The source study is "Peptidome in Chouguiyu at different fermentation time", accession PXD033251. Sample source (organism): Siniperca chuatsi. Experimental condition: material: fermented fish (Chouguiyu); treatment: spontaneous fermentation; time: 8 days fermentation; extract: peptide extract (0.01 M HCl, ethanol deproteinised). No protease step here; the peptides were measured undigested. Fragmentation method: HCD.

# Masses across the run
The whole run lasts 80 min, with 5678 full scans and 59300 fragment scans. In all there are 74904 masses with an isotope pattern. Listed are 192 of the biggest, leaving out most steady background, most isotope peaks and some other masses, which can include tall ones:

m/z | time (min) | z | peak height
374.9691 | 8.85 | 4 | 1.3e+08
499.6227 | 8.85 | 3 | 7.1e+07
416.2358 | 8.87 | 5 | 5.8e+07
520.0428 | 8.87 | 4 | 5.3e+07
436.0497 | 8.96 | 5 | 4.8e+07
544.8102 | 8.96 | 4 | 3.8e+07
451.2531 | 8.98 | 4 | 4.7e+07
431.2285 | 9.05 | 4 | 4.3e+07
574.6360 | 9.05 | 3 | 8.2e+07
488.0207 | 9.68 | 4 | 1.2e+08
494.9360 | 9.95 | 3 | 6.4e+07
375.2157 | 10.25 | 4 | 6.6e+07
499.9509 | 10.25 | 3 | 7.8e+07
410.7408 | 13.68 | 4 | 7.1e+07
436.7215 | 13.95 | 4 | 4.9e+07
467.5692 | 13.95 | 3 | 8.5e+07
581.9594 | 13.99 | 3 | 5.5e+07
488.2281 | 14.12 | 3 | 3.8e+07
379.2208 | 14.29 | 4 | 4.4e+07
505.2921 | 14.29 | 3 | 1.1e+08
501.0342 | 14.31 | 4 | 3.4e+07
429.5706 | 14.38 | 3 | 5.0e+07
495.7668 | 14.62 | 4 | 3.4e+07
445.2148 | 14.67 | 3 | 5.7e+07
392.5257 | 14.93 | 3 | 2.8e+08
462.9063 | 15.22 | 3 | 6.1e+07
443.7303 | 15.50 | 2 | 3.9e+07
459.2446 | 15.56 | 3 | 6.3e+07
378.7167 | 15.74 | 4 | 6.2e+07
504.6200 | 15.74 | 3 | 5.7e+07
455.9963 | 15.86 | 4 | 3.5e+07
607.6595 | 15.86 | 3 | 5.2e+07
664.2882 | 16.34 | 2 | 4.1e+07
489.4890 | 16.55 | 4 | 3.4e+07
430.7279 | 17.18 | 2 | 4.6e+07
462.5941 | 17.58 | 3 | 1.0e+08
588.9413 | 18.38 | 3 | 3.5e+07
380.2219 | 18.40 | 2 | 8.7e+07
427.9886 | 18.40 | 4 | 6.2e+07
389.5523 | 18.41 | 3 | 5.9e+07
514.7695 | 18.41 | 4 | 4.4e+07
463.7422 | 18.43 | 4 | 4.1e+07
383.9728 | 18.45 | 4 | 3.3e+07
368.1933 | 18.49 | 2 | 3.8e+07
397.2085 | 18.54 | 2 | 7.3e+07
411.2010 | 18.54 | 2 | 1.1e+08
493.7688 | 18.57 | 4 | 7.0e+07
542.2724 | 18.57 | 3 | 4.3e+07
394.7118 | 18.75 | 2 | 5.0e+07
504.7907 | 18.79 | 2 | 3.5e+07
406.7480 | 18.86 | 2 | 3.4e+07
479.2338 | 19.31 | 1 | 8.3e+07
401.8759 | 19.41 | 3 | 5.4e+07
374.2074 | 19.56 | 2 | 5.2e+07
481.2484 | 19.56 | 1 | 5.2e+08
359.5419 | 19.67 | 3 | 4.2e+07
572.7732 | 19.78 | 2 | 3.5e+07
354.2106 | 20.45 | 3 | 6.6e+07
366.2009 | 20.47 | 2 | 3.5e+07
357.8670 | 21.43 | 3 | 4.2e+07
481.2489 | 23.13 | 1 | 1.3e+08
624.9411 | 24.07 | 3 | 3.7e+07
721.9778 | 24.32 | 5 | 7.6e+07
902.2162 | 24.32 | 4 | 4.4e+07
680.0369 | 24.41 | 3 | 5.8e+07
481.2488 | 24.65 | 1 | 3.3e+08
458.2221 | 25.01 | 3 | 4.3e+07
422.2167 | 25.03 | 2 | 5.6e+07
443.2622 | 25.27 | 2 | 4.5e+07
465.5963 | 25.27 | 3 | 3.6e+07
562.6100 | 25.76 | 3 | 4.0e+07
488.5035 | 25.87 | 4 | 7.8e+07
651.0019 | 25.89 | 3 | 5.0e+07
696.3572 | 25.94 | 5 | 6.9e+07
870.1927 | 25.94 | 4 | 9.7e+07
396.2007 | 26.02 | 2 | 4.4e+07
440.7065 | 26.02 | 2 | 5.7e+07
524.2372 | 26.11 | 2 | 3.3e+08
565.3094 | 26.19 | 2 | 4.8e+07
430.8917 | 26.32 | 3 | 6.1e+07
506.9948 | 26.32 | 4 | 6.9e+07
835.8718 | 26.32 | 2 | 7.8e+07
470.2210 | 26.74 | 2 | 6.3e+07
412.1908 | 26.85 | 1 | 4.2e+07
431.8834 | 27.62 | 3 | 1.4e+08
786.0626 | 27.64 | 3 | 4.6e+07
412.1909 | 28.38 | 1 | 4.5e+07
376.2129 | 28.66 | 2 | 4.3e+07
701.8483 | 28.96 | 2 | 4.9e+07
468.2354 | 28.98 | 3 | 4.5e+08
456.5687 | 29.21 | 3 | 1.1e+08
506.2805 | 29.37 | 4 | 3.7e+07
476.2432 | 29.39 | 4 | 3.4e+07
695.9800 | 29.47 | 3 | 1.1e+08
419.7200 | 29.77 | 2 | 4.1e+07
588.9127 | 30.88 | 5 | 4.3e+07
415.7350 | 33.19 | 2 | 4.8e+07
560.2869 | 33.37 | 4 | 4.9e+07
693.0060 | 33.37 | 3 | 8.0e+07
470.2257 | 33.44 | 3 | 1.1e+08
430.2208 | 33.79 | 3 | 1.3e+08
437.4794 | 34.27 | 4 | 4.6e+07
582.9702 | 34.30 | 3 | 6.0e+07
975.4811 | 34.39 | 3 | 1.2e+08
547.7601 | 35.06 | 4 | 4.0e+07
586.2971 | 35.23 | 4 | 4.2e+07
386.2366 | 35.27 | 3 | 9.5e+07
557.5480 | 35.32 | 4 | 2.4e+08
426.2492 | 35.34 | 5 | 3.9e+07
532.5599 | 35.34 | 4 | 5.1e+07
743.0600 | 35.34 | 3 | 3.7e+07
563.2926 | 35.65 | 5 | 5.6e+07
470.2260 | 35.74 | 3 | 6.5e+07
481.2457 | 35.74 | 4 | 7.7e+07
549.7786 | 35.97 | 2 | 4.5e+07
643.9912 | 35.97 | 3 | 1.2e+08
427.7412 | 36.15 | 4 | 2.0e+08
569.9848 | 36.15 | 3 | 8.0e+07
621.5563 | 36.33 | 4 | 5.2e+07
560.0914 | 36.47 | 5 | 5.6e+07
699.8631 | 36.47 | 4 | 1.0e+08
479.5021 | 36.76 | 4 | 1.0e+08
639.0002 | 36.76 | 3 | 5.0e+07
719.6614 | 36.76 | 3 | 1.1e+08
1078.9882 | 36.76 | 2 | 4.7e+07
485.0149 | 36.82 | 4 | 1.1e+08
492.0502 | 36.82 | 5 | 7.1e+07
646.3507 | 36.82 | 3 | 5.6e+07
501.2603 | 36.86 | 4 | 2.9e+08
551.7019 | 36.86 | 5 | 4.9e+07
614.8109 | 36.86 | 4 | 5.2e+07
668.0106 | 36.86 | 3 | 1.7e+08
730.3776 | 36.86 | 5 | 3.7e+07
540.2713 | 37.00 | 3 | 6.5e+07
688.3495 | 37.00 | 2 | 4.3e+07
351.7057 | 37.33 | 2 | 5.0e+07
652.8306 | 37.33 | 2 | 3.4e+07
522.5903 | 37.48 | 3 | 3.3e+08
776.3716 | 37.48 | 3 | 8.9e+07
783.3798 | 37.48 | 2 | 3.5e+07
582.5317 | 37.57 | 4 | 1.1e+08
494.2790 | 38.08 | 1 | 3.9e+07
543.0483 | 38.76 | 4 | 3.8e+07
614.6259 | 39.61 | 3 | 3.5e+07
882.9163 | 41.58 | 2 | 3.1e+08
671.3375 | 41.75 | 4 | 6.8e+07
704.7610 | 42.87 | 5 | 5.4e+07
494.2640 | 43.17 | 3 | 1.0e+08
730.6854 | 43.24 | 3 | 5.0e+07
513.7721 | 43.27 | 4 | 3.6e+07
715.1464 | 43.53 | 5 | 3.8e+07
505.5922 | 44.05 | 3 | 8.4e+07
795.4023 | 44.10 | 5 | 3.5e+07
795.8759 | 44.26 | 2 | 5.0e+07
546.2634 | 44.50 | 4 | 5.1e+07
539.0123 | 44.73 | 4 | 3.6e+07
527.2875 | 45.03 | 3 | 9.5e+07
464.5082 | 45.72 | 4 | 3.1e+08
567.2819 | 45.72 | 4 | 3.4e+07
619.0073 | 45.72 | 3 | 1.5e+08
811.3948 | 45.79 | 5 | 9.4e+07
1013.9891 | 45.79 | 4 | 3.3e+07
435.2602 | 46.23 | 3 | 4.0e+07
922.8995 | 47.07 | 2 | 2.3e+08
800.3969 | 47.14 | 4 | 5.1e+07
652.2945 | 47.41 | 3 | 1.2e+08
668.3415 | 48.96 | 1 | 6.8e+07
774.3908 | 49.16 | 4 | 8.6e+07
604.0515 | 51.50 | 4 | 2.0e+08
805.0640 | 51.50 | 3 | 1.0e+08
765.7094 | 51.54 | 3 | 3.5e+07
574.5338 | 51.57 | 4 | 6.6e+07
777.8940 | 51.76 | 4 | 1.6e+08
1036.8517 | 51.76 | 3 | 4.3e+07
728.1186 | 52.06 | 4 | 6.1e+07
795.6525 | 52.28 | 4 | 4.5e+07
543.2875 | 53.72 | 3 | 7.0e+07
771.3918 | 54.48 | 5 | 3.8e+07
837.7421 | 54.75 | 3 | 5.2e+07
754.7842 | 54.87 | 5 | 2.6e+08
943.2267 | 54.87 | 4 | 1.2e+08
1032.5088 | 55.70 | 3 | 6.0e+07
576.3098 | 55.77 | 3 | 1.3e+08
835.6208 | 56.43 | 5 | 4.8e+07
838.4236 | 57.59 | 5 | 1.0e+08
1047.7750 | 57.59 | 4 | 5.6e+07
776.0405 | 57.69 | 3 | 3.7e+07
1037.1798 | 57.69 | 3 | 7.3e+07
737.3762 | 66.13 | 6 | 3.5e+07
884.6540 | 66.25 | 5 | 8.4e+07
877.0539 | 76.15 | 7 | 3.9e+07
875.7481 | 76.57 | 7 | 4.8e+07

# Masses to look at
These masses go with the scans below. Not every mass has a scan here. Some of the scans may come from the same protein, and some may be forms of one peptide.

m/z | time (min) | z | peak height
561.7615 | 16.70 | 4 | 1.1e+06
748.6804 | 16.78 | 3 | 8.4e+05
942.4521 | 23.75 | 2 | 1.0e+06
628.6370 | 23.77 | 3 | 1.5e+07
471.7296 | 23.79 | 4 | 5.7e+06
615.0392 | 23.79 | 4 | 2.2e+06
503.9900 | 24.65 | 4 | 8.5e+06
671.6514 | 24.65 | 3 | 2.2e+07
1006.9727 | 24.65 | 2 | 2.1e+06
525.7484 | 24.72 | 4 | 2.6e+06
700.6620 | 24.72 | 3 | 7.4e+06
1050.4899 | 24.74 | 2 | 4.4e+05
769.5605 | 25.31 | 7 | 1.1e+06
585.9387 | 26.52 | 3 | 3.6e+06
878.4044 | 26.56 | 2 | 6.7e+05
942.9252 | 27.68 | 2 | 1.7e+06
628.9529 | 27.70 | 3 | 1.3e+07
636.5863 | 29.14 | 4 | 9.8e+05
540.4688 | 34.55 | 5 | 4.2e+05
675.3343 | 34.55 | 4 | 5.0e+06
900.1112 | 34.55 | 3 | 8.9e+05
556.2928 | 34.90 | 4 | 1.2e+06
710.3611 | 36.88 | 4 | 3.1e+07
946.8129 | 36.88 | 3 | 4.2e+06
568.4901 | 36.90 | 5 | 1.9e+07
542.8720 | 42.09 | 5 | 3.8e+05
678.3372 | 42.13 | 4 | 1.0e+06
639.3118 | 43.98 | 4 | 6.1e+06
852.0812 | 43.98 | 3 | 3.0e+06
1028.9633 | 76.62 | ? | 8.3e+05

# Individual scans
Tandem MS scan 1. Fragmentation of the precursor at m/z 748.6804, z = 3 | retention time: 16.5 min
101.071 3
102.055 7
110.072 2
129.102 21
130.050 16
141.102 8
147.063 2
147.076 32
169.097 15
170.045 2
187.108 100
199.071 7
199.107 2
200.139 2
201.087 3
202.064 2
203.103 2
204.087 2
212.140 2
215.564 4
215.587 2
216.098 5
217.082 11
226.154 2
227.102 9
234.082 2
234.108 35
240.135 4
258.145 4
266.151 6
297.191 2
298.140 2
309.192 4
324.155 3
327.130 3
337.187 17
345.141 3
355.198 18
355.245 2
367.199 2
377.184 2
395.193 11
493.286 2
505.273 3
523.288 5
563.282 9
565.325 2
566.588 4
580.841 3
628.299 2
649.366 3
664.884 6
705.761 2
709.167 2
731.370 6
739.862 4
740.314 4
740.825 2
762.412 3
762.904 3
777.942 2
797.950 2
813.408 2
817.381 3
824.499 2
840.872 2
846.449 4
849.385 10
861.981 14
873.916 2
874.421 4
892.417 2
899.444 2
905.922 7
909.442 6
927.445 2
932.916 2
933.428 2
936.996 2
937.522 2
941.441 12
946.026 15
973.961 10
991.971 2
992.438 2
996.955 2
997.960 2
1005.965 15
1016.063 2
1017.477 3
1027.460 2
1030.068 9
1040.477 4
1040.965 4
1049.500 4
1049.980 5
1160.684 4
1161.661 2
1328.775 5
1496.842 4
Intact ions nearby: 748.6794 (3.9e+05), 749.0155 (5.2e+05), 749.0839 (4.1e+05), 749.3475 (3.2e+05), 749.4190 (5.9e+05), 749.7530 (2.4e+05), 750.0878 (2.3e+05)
Peptide call: KVQHEM[Oxidation]EEAQERADIAESQ
Confidence: highly likely
Not ruled out: n/a
Source protein: Fast skeletal muscle myosin heavy chain isoform 3 (G0YU50, Siniperca chuatsi)
Marked peaks: y2+ 234.108; y1+ 147.076; y1-NH3+ 130.050; b17++ 1005.965; b16++ 941.441; y2-NH3+ 217.082; b14++ 849.385; b15++ 905.922; immonium E 102.055; y2-H2O+ 216.098; b18-H2O++ 1040.477; b18-NH3++ 1040.965; y3-H2O+ 345.141; immonium Q 101.071; b4+ 493.286; immonium H 110.072; b8+ 1027.460; b14-NH3++ 840.872; b17-H2O++ 996.955

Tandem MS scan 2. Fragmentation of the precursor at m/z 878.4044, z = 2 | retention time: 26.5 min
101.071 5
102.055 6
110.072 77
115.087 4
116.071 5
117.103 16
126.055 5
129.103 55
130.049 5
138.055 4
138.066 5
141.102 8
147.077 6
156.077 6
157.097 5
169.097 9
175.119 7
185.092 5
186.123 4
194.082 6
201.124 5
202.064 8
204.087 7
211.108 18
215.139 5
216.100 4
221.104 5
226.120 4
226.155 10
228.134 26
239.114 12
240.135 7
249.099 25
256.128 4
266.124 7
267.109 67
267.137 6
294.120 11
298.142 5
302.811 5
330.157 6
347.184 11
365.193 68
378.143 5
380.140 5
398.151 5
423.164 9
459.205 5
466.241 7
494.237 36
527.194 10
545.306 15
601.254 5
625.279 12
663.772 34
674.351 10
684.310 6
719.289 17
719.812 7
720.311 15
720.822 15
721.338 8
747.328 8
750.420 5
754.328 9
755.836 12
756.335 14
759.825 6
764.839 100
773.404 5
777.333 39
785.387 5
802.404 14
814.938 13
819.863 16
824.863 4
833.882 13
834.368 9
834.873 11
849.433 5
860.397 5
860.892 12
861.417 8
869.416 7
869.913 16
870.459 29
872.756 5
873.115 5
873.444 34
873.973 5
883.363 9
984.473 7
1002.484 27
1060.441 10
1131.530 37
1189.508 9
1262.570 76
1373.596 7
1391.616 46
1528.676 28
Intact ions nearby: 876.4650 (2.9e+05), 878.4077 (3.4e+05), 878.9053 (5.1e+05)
Peptide call: VQHEMEEAQERADIA
Confidence: almost certain
Not ruled out: n/a
Source protein: Fast skeletal muscle myosin heavy chain isoform 3 (G0YU50, Siniperca chuatsi)
Marked peaks: y13++ 764.839; immonium H 110.072; y11+ 1262.570; b3+ 365.193; int HE 267.109; y12+ 1391.616; b13++ 777.333; y10+ 1131.530; b4+ 494.237; y8+ 873.444; y13+ 1528.676; y9+ 1002.484; b2+ 228.134; int HE-H2O 249.099; b2-NH3+ 211.108; y14-H2O++ 819.863; y5+ 545.306; y7+ 802.404; y13-NH3++ 756.335; b14++ 833.882; y13-H2O++ 755.836; b5+ 625.279; int HE-CO 239.114; b3-H2O+ 347.184; int HEME 527.194; y6+ 674.351; b6+ 754.328; b7+ 883.363; int QH 266.124; y9-H2O+ 984.473; y12-H2O+ 1373.596; a4+ 466.241; immonium E 102.055; b11++ 684.310; int HEM 398.151; immonium Q 101.071; int HEM-H2O 380.140; y7-NH3+ 785.387; b14-H2O++ 824.863

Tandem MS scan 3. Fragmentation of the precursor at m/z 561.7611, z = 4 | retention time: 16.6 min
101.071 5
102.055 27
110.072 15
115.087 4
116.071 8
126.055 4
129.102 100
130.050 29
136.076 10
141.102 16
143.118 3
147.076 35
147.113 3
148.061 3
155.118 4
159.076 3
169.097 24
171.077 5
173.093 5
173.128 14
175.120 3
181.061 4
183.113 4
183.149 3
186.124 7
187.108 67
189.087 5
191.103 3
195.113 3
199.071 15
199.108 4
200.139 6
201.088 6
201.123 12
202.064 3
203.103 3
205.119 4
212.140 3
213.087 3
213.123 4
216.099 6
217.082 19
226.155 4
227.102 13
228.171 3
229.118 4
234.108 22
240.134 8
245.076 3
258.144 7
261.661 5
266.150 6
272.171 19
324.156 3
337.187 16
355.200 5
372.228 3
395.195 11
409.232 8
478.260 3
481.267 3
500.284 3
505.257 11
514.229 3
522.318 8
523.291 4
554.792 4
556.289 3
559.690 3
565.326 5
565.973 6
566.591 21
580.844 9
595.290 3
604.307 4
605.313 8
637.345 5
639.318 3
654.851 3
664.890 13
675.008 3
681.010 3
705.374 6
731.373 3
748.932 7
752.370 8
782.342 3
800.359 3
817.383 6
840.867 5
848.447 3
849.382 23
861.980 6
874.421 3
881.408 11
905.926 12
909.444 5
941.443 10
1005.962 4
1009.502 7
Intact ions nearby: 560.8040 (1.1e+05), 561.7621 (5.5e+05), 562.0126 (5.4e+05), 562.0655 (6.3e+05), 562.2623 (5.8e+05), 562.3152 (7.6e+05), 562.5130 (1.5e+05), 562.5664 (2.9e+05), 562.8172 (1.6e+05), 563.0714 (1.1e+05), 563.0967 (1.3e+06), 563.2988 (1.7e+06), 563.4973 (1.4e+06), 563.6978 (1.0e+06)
Same neutral mass as scan 1, at another charge and at about the same time. Recurring here: scan 1's b14++, b15++, b16++, b17++, y1+ and y2+.
Peptide call: KVQHEM[Oxidation]EEAQERADIAESQ
Confidence: highly likely
Not ruled out: n/a
Source protein: Fast skeletal muscle myosin heavy chain isoform 3 (G0YU50, Siniperca chuatsi)
Marked peaks: y1+ 147.076; y1-NH3+ 130.050; immonium E 102.055; b14++ 849.382; y2+ 234.108; b14+++ 566.591; y2-NH3+ 217.082; immonium H 110.072; b15++ 905.926; b16++ 941.443; b6-CH4SO+ 705.374; y2-H2O+ 216.099; immonium Q 101.071; b14-NH3++ 840.867; b17++ 1005.962; b2+ 228.171; b8++ 514.229

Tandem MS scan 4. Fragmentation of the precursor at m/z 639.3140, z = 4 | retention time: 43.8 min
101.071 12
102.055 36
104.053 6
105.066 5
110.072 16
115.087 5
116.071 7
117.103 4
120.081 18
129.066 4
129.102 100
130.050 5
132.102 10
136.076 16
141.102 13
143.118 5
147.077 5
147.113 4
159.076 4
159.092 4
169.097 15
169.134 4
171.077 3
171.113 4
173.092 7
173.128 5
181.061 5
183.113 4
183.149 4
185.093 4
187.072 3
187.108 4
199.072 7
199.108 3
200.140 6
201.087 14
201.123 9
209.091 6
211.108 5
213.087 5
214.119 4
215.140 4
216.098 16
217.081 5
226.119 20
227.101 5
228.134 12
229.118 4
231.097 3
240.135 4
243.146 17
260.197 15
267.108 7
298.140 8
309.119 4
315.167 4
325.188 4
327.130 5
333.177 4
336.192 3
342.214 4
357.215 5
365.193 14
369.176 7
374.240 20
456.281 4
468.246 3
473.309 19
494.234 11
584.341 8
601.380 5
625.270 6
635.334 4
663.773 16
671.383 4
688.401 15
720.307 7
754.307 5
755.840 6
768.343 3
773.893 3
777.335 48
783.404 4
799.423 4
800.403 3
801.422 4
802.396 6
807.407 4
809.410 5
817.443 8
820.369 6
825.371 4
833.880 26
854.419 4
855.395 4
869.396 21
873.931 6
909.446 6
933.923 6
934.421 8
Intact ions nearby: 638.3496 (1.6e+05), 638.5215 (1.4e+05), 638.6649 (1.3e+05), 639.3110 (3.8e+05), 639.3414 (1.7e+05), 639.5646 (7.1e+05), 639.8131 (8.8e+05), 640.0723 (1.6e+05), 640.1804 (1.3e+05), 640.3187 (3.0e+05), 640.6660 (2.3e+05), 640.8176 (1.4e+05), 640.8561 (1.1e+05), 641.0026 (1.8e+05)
Compared with scan 2, this peptide measures about 798.43 Da heavier. Recurring here: scan 2's b2+, b3+, b4+, b5+, b13++ and b14++.
Peptide call: VQHEMEEAQERADIAESQVNKL
Confidence: almost certain
Not ruled out: n/a
Source protein: Fast skeletal muscle myosin heavy chain isoform 3 (G0YU50, Siniperca chuatsi)
Marked peaks: b13++ 777.335; immonium E 102.055; b14++ 833.880; b15++ 869.396; y3+ 374.240; y4+ 473.309; immonium H 110.072; y6+ 688.401; y2+ 260.197; b3+ 365.193; immonium Q 101.071; b2+ 228.134; b4+ 494.234; y1+ 132.102; y5-NH3+ 584.341; y7+ 817.443; b16++ M+1 934.421; b16++ 933.923; immonium M 104.053; a2+ 200.140; b5+ 625.270; b2-NH3+ 211.108; y3-NH3+ 357.215; b14-NH3++ 825.371; y7-H2O+ 799.423; int VNK 342.214; y4-NH3+ 456.281; int SQV 315.167; y6-NH3++ 336.192

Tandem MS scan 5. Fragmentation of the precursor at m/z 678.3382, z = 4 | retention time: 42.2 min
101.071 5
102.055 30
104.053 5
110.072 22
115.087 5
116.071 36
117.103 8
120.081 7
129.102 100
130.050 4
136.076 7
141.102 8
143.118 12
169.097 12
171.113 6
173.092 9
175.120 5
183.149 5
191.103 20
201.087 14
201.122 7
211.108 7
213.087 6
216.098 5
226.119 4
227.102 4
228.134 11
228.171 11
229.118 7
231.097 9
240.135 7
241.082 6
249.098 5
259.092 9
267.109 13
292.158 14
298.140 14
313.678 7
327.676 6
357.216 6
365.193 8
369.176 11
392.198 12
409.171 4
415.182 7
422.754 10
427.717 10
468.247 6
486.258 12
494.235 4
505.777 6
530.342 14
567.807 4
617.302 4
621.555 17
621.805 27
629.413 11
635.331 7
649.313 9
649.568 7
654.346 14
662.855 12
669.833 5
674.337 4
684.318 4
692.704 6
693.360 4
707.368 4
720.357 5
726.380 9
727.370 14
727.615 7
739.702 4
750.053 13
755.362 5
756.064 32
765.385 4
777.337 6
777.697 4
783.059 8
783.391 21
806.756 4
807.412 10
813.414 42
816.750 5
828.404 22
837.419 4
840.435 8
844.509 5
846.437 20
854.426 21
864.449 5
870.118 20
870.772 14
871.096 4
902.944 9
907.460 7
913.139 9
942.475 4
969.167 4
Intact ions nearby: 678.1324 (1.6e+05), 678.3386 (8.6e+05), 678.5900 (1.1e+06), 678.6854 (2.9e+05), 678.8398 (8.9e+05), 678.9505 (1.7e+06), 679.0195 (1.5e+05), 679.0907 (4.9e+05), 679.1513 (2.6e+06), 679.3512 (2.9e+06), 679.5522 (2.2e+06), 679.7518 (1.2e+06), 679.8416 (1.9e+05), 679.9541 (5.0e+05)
Compared with scan 4, this peptide measures about 156.10 Da heavier. Recurring here: that scan's b2+, b3+, b4+ and b13++. Shifted by that mass: that scan's y3+ to 530.342 (y4+ here), y4+ to 629.413 (y5+ here), y6+ to 844.509 (y7+ here).
Peptide call: VQHEMEEAQERADIAESQVNKLR
Confidence: highly likely
Not ruled out: n/a
Source protein: Fast skeletal muscle myosin heavy chain isoform 3 (G0YU50, Siniperca chuatsi)
Marked peaks: immonium E 102.055; y21++++ M+1 621.805; immonium H 110.072; y21+++ 828.404; y21++++ 621.555; y4+ 530.342; b2+ 228.134; y5+ 629.413; y7++ 422.754; b3+ 365.193; b2-NH3+ 211.108; b13++ 777.337; immonium M 104.053; y1+ 175.120; immonium Q 101.071; y7+ 844.509; y19+++ 739.702; y22+++ 871.096; b4+ 494.235

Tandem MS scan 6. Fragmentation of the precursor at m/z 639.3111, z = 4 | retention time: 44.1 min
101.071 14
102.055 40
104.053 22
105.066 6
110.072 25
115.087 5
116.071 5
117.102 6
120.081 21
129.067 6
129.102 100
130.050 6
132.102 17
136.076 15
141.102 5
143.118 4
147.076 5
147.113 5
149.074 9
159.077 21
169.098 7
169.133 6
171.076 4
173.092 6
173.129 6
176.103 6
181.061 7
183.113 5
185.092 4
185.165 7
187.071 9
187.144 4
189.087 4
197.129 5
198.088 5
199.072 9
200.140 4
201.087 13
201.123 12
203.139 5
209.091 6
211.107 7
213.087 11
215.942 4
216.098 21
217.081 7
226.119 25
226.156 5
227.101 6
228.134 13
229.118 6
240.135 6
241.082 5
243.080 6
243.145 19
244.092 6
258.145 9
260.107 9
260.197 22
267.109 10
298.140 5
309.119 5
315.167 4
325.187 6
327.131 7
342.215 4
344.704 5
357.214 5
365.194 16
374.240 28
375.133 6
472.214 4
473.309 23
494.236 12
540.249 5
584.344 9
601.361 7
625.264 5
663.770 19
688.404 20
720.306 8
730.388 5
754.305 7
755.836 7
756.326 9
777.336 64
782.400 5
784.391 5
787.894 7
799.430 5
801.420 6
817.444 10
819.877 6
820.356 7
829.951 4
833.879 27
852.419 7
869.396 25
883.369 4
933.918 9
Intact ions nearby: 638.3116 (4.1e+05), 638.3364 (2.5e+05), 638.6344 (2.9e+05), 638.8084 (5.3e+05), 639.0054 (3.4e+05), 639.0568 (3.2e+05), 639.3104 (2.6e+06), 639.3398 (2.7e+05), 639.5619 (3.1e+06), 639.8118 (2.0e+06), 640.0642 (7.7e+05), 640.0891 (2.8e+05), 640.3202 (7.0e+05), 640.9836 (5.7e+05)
Same precursor as scan 4 and at about the same time. The peaks in common include scan 4's b15++, b16++, y1+, y2+, y3+, y4+, y6+ and y7+.
Peptide call: VQHEMEEAQERADIAESQVNKL
Confidence: almost certain
Not ruled out: n/a
Source protein: Fast skeletal muscle myosin heavy chain isoform 3 (G0YU50, Siniperca chuatsi)
Marked peaks: b13++ 777.336; immonium E 102.055; y3+ 374.240; b14++ 833.879; b15++ 869.396; immonium H 110.072; y4+ 473.309; immonium M 104.053; y2+ 260.197; y6+ 688.404; y1+ 132.102; b3+ 365.194; immonium Q 101.071; b2+ 228.134; b4+ 494.236; y7+ 817.444; b16++ 933.918; y5-NH3+ 584.344; b2-NH3+ 211.107; y5+ 601.361; y7-H2O+ 799.430; y6++ 344.704; y3-NH3+ 357.214; a2+ 200.140; int ERAD 472.214; int VNK 342.215; int SQV 315.167; b7+ 883.369

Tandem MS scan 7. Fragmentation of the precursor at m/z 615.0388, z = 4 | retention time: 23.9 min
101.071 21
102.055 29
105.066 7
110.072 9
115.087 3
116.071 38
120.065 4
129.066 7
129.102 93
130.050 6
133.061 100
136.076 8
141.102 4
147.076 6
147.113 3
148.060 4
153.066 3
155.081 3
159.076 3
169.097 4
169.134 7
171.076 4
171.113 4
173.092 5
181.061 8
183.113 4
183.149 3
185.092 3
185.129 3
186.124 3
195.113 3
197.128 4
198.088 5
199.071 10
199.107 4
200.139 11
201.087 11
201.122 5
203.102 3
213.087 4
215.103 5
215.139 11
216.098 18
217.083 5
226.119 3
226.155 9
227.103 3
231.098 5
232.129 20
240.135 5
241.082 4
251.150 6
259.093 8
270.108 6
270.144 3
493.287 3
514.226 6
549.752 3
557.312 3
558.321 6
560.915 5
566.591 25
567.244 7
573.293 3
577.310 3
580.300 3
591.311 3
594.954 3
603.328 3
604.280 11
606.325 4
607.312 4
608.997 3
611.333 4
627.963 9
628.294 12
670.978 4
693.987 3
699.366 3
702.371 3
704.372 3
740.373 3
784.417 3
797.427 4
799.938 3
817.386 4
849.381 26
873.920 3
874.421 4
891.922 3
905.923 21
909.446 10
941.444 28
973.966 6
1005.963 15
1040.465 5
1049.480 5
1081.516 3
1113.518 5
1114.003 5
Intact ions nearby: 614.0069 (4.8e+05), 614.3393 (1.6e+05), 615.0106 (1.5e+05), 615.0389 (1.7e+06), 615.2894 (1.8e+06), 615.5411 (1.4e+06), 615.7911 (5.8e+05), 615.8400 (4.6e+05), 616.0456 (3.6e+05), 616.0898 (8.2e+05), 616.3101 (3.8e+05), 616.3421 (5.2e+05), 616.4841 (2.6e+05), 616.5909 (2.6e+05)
Against scan 1, this peptide measures about 213.11 Da heavier. Shared peaks include scan 1's b4+, b14++, b15++, b16++ and b17++.
Peptide call: KVQHEM[Oxidation]EEAQERADIAESQVN
Confidence: almost certain
Not ruled out: n/a
Source protein: Fast skeletal muscle myosin heavy chain isoform 3 (G0YU50, Siniperca chuatsi)
Marked peaks: y1+ 133.061; immonium E 102.055; b16++ 941.444; b14++ 849.381; b14+++ 566.591; immonium Q 101.071; b15++ 905.923; y2+ 232.129; b17++ 1005.963; b16+++ M+1 628.294; b15+++ 604.280; immonium H 110.072; b16+++ 627.963; b8++ 514.226; y2-NH3+ 215.103; b19++ 1113.518; b18-H2O++ 1040.465; b18++ 1049.480; b17+++ 670.978; b4+ 493.287; b9++ 549.752

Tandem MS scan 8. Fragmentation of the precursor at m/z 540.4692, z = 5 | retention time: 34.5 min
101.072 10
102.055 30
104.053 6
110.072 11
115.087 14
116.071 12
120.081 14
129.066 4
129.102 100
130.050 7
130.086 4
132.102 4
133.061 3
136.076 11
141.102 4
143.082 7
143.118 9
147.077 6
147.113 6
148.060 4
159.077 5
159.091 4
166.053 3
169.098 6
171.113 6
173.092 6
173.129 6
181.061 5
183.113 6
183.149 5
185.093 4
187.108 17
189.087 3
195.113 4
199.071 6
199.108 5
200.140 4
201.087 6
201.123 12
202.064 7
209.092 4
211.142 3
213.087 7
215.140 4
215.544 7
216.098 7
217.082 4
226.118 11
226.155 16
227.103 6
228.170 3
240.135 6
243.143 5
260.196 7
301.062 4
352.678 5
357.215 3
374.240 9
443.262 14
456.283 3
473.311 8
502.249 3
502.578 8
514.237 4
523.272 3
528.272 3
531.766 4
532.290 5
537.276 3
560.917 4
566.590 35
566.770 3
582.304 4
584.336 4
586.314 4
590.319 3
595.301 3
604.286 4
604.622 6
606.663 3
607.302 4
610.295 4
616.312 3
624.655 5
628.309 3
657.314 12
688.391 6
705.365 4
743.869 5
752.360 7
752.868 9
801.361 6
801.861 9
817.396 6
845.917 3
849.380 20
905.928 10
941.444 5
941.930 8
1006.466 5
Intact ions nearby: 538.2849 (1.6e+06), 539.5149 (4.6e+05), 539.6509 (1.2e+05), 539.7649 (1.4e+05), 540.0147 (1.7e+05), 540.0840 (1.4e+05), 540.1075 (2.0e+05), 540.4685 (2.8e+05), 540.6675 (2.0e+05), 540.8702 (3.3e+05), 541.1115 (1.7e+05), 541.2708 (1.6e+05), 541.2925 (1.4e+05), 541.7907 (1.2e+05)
Relative to scan 7, the neutral mass is about 241.18 Da heavier. Recurring here: that scan's b8++, b14++, b14+++, b15++, b15+++ and b16++. Moved by the same mass: scan 7's y1+ to 374.240 (y3+ here), y2+ to 473.311 (y4+ here).
Peptide call: KVQHEM[Oxidation]EEAQERADIAESQVNKL
Confidence: highly likely
Not ruled out: n/a
Source protein: Fast skeletal muscle myosin heavy chain isoform 3 (G0YU50, Siniperca chuatsi)
Marked peaks: b14+++ 566.590; immonium E 102.055; b14++ 849.380; immonium H 110.072; b15++ 905.928; immonium Q 101.072; y3+ 374.240; y4+ 473.311; y2+ 260.196; y6+ 688.391; b15+++ M+1 604.622; immonium M 104.053; b16++ 941.444; b8++ 514.237; b15+++ 604.286; y5-NH3+ 584.336; y1+ 132.102; b6-CH4SO+ 705.365; b2-NH3+ 211.142; y3-NH3+ 357.215; y4-NH3+ 456.283; b2+ 228.170

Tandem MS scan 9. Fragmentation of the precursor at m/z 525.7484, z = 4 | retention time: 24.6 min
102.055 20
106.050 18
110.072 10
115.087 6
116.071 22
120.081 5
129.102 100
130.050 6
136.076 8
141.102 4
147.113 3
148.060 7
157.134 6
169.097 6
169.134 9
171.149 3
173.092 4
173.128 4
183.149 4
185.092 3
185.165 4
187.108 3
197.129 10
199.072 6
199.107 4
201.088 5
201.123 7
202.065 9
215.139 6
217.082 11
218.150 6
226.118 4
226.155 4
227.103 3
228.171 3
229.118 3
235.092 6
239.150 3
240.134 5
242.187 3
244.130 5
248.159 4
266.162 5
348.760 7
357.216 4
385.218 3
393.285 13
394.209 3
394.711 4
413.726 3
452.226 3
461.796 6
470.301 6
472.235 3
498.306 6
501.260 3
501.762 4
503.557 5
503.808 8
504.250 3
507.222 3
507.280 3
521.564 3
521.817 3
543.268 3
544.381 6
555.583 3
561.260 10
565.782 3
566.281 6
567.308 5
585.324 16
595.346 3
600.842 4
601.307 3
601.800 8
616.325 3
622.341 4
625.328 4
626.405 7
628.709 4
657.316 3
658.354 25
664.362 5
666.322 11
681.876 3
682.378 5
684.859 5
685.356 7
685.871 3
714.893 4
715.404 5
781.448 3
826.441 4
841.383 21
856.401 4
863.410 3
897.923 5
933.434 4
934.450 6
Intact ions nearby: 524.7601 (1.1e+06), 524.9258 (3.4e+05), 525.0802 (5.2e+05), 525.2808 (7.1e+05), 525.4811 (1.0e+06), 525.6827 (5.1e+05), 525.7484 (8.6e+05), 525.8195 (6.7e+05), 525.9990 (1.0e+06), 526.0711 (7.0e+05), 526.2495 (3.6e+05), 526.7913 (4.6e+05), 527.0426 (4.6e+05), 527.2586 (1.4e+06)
Peptide call: KVQHEMEEAQERADIAES
Confidence: highly likely
Not ruled out: n/a
Source protein: Fast skeletal muscle myosin heavy chain isoform 3 (G0YU50, Siniperca chuatsi)
Marked peaks: b14++ 841.383; immonium E 102.055; y1+ 106.050; y2-H2O+ 217.082; immonium H 110.072; b14+++ 561.260; y2+ 235.092; b15++ 897.923; b5+ 622.341; b16++ 933.434; b2+ 228.171

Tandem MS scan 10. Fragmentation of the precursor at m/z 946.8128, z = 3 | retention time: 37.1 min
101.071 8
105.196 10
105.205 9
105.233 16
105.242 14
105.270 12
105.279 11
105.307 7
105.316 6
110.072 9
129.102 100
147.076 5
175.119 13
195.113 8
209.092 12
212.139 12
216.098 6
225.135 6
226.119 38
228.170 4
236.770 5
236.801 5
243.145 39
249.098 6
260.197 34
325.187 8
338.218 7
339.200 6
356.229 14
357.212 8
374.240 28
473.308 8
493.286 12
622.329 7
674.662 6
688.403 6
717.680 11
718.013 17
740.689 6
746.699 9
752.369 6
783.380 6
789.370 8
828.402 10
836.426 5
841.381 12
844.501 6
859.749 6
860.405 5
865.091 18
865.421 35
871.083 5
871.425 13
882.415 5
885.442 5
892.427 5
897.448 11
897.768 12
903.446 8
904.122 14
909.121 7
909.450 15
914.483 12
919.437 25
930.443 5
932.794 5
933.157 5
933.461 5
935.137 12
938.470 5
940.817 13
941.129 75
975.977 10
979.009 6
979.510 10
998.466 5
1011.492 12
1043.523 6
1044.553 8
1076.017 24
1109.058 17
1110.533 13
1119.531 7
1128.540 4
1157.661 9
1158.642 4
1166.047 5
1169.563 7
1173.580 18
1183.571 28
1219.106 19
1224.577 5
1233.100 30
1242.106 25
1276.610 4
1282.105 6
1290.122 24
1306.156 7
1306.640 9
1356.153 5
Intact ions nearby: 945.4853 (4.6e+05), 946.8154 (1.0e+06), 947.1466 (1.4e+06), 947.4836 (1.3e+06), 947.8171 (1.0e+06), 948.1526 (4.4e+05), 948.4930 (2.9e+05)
Against scan 5, this peptide measures about 128.09 Da heavier. Shared peaks include scan 5's y1+, y7+ and y21+++. Shifted by that mass, divided by the ion's charge: scan 5's b2+ to 356.229 (b3+ here), b3+ to 493.286 (b4+ here), b4+ to 622.329 (b5+ here), b13++ to 841.381 (b14++ here).
Peptide call: KVQHEMEEAQERADIAESQVNKLR
Confidence: highly likely
Not ruled out: n/a
Source protein: Fast skeletal muscle myosin heavy chain isoform 3 (G0YU50, Siniperca chuatsi)
Marked peaks: precursor-NH3+++ 941.129; y21-H2O++ 1233.100; y21++ 1242.106; y20++ 1173.580; y19++ 1109.058; b3+ 356.229; precursor-H2O+++ 940.817; y1+ 175.119; b14++ 841.381; b4+ 493.286; y16++ 914.483; y17++ M+1 979.510; y21+++ 828.402; immonium H 110.072; y10+ 1157.661; immonium Q 101.071; b3-H2O+ 338.218; b5+ 622.329; y22++ 1306.156; y7+ 844.501; y17++ 979.009; b3-NH3+ 339.200; y18++ 1043.523; b16++ 933.461; b7+ 882.415; b2+ 228.170

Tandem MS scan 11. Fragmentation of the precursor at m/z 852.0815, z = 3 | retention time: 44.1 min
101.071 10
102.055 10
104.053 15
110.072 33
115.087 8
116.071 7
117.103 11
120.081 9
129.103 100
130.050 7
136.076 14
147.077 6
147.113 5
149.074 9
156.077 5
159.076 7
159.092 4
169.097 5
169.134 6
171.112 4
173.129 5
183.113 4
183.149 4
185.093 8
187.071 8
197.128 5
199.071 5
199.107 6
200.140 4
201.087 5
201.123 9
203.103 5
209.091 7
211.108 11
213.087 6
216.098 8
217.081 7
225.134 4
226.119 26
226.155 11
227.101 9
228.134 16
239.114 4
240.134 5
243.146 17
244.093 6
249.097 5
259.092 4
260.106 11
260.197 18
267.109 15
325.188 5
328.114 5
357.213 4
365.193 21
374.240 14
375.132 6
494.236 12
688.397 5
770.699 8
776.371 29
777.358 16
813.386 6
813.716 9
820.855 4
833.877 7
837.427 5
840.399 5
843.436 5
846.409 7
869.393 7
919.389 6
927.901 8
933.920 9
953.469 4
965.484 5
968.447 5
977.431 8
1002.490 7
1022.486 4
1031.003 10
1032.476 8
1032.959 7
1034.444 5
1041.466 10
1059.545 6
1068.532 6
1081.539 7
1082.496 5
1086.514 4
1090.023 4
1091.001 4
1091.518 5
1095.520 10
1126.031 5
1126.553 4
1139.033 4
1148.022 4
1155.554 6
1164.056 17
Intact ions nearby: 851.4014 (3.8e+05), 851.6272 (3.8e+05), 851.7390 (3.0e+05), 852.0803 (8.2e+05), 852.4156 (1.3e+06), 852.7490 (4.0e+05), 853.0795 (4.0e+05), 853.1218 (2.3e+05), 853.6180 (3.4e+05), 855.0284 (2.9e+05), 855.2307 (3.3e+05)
Same neutral mass as scan 4, in a different charge state and at about the same time. Shared peaks include that scan's b3+, b4+, b14++, b15++, b16++, y2+, y3+ and y6+.
Peptide call: VQHEMEEAQERADIAESQVNKL
Confidence: almost certain
Not ruled out: n/a
Source protein: Fast skeletal muscle myosin heavy chain isoform 3 (G0YU50, Siniperca chuatsi)
Marked peaks: immonium H 110.072; y20+++ 776.371; b3+ 365.193; y2+ 260.197; y20++ 1164.056; b2+ 228.134; immonium M 104.053; y3+ 374.240; b4+ 494.236; b2-NH3+ 211.108; b18++ 1041.466; immonium Q 101.071; y19++ 1095.520; immonium E 102.055; y18++ 1031.003; b16++ 933.920; b17++ 977.431; b15++ 869.393; precursor-NH3+++ 846.409; b14++ 833.877; b18-NH3++ 1032.959; y17++ 965.484; y6+ 688.397; b19-NH3++ 1082.496; a2+ 200.140; y19-H2O++ 1086.514; y3-NH3+ 357.213; b20++ 1148.022; y18-NH3++ 1022.486; b19++ 1091.001

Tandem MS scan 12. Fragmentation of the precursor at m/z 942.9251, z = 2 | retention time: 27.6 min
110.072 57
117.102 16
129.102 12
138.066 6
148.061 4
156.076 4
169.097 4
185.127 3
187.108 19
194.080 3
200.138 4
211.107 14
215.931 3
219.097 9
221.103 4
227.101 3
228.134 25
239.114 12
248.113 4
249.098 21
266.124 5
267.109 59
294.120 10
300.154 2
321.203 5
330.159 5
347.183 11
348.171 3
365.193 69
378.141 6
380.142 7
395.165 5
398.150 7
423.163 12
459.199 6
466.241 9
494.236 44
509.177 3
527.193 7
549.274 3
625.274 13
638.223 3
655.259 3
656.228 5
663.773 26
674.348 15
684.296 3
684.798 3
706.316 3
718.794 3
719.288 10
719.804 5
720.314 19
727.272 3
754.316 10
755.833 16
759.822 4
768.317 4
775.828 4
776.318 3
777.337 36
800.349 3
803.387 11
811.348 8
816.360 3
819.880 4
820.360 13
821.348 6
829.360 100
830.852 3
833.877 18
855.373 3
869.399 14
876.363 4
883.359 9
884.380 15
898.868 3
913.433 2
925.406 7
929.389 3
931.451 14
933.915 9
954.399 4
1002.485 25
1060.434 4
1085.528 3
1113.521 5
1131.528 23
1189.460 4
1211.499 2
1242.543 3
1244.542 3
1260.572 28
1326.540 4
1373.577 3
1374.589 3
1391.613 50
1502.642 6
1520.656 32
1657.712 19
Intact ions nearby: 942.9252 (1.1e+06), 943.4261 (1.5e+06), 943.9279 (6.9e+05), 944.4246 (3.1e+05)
Against scan 2, the neutral mass is about 129.04 Da heavier. Recurring here: scan 2's b2+, b3+, b4+, b5+, b6+, b7+, b13++ and b14++. Moved by the same mass: scan 2's y5+ to 674.348 (y6+ here), y6+ to 803.387 (y7+ here), y7+ to 931.451 (y8+ here), y8+ to 1002.485 (y9+ here), y9+ to 1131.528 (y10+ here).
Peptide call: VQHEMEEAQERADIAE
Confidence: almost certain
Not ruled out: n/a
Source protein: Fast skeletal muscle myosin heavy chain isoform 3 (G0YU50, Siniperca chuatsi)
Marked peaks: y14++ 829.360; b3+ 365.193; int HE 267.109; immonium H 110.072; y12+ 1391.613; b4+ 494.236; b13++ 777.337; y13+ 1520.656; y11+ 1260.572; y9+ 1002.485; b2+ 228.134; y10+ 1131.528; int HE-H2O 249.098; y14+ 1657.712; b14++ 833.877; y6+ 674.348; y15-H2O++ 884.380; b15++ 869.399; y8+ 931.451; b2-NH3+ 211.107; y14-H2O++ 820.360; b5+ 625.274; int HE-CO 239.114; b3-H2O+ 347.183; y7+ 803.387; b6+ 754.316; precursor-H2O++ 933.915; a4+ 466.241; b7+ 883.359; y2+ 219.097; int HEM 398.150; int HEM-H2O 380.142; int HEME 527.193; y13-H2O+ 1502.642; int QH 266.124; y10-H2O+ 1113.521; int QHE 395.165; y1+ 148.061; b8+ 954.399; a2+ 200.138; b3-NH3+ 348.171; y12-NH3+ 1374.589; int IA 185.127; b10+ 1211.499; y8-H2O+ 913.433; int ADI 300.154

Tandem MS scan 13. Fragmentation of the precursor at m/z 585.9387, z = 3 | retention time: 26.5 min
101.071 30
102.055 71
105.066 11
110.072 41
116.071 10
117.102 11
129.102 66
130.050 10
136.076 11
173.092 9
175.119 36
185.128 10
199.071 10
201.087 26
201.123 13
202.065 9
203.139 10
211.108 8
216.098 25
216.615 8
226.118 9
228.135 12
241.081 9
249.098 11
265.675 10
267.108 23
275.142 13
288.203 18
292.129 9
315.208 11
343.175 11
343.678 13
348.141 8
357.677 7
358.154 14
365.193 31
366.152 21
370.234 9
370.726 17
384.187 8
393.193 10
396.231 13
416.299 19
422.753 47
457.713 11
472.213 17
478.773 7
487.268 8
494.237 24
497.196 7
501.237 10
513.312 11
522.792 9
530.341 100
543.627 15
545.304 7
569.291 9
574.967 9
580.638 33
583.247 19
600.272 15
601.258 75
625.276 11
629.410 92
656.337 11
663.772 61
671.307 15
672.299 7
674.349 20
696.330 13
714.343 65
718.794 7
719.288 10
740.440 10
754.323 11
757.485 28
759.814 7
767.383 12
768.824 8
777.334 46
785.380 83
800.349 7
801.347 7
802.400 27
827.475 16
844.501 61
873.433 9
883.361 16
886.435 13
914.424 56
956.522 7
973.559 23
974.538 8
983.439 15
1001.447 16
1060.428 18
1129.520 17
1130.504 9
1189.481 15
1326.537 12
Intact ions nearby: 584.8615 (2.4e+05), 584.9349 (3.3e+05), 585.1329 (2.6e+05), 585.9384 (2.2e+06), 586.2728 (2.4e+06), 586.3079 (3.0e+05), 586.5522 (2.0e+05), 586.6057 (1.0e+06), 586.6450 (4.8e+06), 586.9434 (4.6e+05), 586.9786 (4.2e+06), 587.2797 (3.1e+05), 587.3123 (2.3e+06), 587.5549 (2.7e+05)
Same neutral mass as scan 2, at another charge and at about the same time. Recurring here: that scan's b5+, b6+, b7+, b13++, y5+, y6+, y7+ and y8+.
Peptide call: VQHEMEEAQERADIA
Confidence: almost certain
Not ruled out: n/a
Source protein: Fast skeletal muscle myosin heavy chain isoform 3 (G0YU50, Siniperca chuatsi)
Marked peaks: y7-NH3+ 785.380; immonium E 102.055; b13++ 777.334; immonium H 110.072; b3+ 365.193; immonium Q 101.071; y7+ 802.400; b4+ 494.237; y6+ 674.349; b7+ 883.361; b2+ 228.135; b6+ 754.323; b5+ 625.276; y6-H2O+ 656.337; y7-NH3++ 393.193; y2+ 203.139; y2-H2O+ 185.128; y8+ 873.433; b2-NH3+ 211.108; b13-NH3++ 768.824; y5+ 545.304

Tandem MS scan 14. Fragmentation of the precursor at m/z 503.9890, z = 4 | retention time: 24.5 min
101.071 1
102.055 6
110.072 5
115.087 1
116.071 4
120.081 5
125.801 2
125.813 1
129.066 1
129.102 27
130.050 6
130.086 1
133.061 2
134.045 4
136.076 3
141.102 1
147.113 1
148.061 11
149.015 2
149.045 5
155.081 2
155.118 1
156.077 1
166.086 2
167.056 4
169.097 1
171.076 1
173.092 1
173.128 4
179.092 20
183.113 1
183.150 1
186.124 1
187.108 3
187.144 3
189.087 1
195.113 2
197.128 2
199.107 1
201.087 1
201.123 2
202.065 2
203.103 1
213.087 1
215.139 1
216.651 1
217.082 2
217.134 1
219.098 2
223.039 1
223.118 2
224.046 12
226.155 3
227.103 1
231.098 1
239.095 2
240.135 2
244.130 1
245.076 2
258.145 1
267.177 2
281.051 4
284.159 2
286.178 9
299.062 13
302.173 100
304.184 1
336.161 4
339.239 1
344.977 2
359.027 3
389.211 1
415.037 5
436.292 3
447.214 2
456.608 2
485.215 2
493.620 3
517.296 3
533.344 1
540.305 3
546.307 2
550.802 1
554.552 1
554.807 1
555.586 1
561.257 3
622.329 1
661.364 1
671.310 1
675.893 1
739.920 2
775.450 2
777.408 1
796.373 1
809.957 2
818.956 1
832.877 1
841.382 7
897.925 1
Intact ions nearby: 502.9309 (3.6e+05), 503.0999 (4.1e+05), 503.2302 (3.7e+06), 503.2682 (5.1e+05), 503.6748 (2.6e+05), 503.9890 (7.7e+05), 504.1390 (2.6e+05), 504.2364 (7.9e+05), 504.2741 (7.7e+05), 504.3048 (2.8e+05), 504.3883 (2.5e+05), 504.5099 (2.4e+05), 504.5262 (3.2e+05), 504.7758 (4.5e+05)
Compared with scan 9, the neutral mass is about 87.04 Da lighter. Shared peaks include that scan's b5+, b14++, b14+++ and b15++. Shifted by that mass: that scan's y2+ to 148.061 (y1+ here).
Peptide call: KVQHEMEEAQERADIAE
Confidence: highly likely
Not ruled out: n/a
Source protein: Fast skeletal muscle myosin heavy chain isoform 3 (G0YU50, Siniperca chuatsi)
Marked peaks: y1+ 148.061; b14++ 841.382; immonium E 102.055; y1-H2O+ 130.050; immonium H 110.072; b14+++ 561.257; y2+ 219.098; immonium Q 101.071; b5+ 622.329; b14-NH3++ 832.877; y2-H2O+ 201.087; b15++ 897.925

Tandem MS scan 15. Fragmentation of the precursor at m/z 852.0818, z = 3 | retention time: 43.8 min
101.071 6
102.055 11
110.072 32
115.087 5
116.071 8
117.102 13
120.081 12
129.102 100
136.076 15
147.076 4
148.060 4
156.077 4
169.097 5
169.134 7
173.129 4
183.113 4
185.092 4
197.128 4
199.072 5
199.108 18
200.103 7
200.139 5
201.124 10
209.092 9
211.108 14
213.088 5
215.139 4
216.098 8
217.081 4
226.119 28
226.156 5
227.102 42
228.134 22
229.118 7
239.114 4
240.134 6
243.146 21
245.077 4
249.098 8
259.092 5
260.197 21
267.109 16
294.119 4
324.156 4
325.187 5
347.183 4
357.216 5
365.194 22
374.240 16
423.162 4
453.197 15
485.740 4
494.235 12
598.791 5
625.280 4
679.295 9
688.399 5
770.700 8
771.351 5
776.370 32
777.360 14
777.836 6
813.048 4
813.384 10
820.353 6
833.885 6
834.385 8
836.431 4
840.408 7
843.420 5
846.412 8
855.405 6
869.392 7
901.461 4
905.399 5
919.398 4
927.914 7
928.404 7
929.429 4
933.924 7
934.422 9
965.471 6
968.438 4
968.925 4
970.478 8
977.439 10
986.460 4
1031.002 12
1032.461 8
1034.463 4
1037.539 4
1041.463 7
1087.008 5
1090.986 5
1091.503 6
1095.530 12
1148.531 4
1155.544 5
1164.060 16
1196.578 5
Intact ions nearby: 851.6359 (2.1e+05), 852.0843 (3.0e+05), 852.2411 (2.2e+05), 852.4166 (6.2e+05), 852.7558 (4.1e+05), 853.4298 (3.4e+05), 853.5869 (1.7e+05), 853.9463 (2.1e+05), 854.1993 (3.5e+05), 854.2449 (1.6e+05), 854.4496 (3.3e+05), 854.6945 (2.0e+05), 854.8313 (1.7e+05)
Same precursor as scan 11 and at about the same time. Shared peaks include that scan's y2+, y3+, y6+, y17++, y18++, y19++, y20++ and y20+++.
Peptide call: VQHEMEEAQERADIAESQVNKL
Confidence: almost certain
Not ruled out: n/a
Source protein: Fast skeletal muscle myosin heavy chain isoform 3 (G0YU50, Siniperca chuatsi)
Marked peaks: y20+++ 776.370; immonium H 110.072; b2+ 228.134; b3+ 365.194; y2+ 260.197; y3+ 374.240; y20++ 1164.060; b2-NH3+ 211.108; b4+ 494.235; y19++ 1095.530; y18++ 1031.002; immonium E 102.055; b17++ 977.439; b16++ M+1 934.422; precursor-NH3+++ 846.412; b14++ M+1 834.385; b18-H2O++ 1032.461; b16++ 933.924; b15++ 869.392; b18++ 1041.463; immonium Q 101.071; b14++ 833.885; y17++ 965.471; y20-NH3++ 1155.544; y19-NH3++ 1087.008; y3-NH3+ 357.216; a2+ 200.139; y6+ 688.399; b19++ 1090.986; b17-H2O++ 968.438; y15++ 836.431; b3-H2O+ 347.183; b17-NH3++ 968.925; b5+ 625.280

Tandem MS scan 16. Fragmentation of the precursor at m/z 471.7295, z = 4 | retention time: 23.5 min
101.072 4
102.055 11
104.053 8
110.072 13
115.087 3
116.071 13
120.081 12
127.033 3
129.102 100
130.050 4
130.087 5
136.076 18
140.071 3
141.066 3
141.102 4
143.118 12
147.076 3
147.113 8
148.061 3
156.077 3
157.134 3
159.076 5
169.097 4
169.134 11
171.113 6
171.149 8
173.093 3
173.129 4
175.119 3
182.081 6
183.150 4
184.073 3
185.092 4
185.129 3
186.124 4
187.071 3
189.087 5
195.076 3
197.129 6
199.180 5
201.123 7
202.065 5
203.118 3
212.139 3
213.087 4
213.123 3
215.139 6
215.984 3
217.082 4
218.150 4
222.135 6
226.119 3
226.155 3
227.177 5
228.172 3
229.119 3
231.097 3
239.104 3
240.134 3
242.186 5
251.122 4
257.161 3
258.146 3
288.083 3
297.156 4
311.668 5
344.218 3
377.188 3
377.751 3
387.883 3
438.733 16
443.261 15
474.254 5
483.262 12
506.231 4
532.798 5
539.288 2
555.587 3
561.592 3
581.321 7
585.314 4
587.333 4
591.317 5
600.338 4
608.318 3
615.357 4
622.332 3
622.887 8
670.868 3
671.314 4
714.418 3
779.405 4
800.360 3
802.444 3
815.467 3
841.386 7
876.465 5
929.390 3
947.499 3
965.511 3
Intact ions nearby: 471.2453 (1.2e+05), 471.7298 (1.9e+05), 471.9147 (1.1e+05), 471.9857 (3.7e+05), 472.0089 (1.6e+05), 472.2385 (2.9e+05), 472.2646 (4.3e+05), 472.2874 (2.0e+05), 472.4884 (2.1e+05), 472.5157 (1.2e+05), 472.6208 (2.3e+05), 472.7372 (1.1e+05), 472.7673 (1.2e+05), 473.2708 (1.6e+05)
Relative to scan 9, the neutral mass is about 216.08 Da lighter. Shared peaks include scan 9's b2+, b5+ and b14++.
Peptide call: KVQHEMEEAQERADIA
Confidence: highly likely
Not ruled out: n/a
Source protein: Fast skeletal muscle myosin heavy chain isoform 3 (G0YU50, Siniperca chuatsi)
Marked peaks: immonium H 110.072; immonium E 102.055; immonium M 104.053; b14++ 841.386; b5++ 311.668; immonium Q 101.072; b8++ 506.231; b2+ 228.172; b5+ 622.332; y2-H2O+ 185.129; b6++ 377.188

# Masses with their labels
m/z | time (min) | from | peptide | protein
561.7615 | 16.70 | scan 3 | KVQHEM[Oxidation]EEAQERADIAESQ | Fast skeletal muscle myosin heavy chain isoform 3 (G0YU50)
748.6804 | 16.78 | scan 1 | KVQHEM[Oxidation]EEAQERADIAESQ | Fast skeletal muscle myosin heavy chain isoform 3 (G0YU50)
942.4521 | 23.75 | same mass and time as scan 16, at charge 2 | KVQHEMEEAQERADIA | Fast skeletal muscle myosin heavy chain isoform 3 (G0YU50)
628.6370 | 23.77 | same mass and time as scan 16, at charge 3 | KVQHEMEEAQERADIA | Fast skeletal muscle myosin heavy chain isoform 3 (G0YU50)
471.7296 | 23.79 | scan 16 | KVQHEMEEAQERADIA | Fast skeletal muscle myosin heavy chain isoform 3 (G0YU50)
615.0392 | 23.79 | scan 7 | KVQHEM[Oxidation]EEAQERADIAESQVN | Fast skeletal muscle myosin heavy chain isoform 3 (G0YU50)
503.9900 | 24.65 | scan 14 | KVQHEMEEAQERADIAE | Fast skeletal muscle myosin heavy chain isoform 3 (G0YU50)
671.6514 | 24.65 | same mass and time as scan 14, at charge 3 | KVQHEMEEAQERADIAE | Fast skeletal muscle myosin heavy chain isoform 3 (G0YU50)
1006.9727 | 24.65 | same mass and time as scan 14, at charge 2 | KVQHEMEEAQERADIAE | Fast skeletal muscle myosin heavy chain isoform 3 (G0YU50)
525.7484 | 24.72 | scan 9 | KVQHEMEEAQERADIAES | Fast skeletal muscle myosin heavy chain isoform 3 (G0YU50)
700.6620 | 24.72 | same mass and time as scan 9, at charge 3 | KVQHEMEEAQERADIAES | Fast skeletal muscle myosin heavy chain isoform 3 (G0YU50)
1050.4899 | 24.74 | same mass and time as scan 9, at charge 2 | KVQHEMEEAQERADIAES | Fast skeletal muscle myosin heavy chain isoform 3 (G0YU50)
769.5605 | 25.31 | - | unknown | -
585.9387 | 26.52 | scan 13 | VQHEMEEAQERADIA | Fast skeletal muscle myosin heavy chain isoform 3 (G0YU50)
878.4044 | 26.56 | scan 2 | VQHEMEEAQERADIA | Fast skeletal muscle myosin heavy chain isoform 3 (G0YU50)
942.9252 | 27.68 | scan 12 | VQHEMEEAQERADIAE | Fast skeletal muscle myosin heavy chain isoform 3 (G0YU50)
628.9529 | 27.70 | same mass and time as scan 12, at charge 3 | VQHEMEEAQERADIAE | Fast skeletal muscle myosin heavy chain isoform 3 (G0YU50)
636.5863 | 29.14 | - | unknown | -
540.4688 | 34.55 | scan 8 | KVQHEM[Oxidation]EEAQERADIAESQVNKL | Fast skeletal muscle myosin heavy chain isoform 3 (G0YU50)
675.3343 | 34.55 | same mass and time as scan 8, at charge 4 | KVQHEM[Oxidation]EEAQERADIAESQVNKL | Fast skeletal muscle myosin heavy chain isoform 3 (G0YU50)
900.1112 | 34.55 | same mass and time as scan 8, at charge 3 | KVQHEM[Oxidation]EEAQERADIAESQVNKL | Fast skeletal muscle myosin heavy chain isoform 3 (G0YU50)
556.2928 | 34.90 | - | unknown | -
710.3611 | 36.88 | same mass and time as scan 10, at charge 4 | KVQHEMEEAQERADIAESQVNKLR | Fast skeletal muscle myosin heavy chain isoform 3 (G0YU50)
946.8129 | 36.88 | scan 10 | KVQHEMEEAQERADIAESQVNKLR | Fast skeletal muscle myosin heavy chain isoform 3 (G0YU50)
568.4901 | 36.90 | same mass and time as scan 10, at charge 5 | KVQHEMEEAQERADIAESQVNKLR | Fast skeletal muscle myosin heavy chain isoform 3 (G0YU50)
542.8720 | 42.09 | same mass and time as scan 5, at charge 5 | VQHEMEEAQERADIAESQVNKLR | Fast skeletal muscle myosin heavy chain isoform 3 (G0YU50)
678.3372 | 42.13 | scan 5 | VQHEMEEAQERADIAESQVNKLR | Fast skeletal muscle myosin heavy chain isoform 3 (G0YU50)
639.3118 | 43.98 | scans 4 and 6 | VQHEMEEAQERADIAESQVNKL | Fast skeletal muscle myosin heavy chain isoform 3 (G0YU50)
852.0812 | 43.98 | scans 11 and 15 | VQHEMEEAQERADIAESQVNKL | Fast skeletal muscle myosin heavy chain isoform 3 (G0YU50)
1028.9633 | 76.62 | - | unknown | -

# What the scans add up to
- Scans 1, 2, 3, 4, 5, 6, 7, 8, 9, 10, 11, 12, 13, 14, 15 and 16: 11 peptides of Fast skeletal muscle myosin heavy chain isoform 3 (G0YU50, Siniperca chuatsi). These scans cover residues 1901-1924 of its 1937 residues.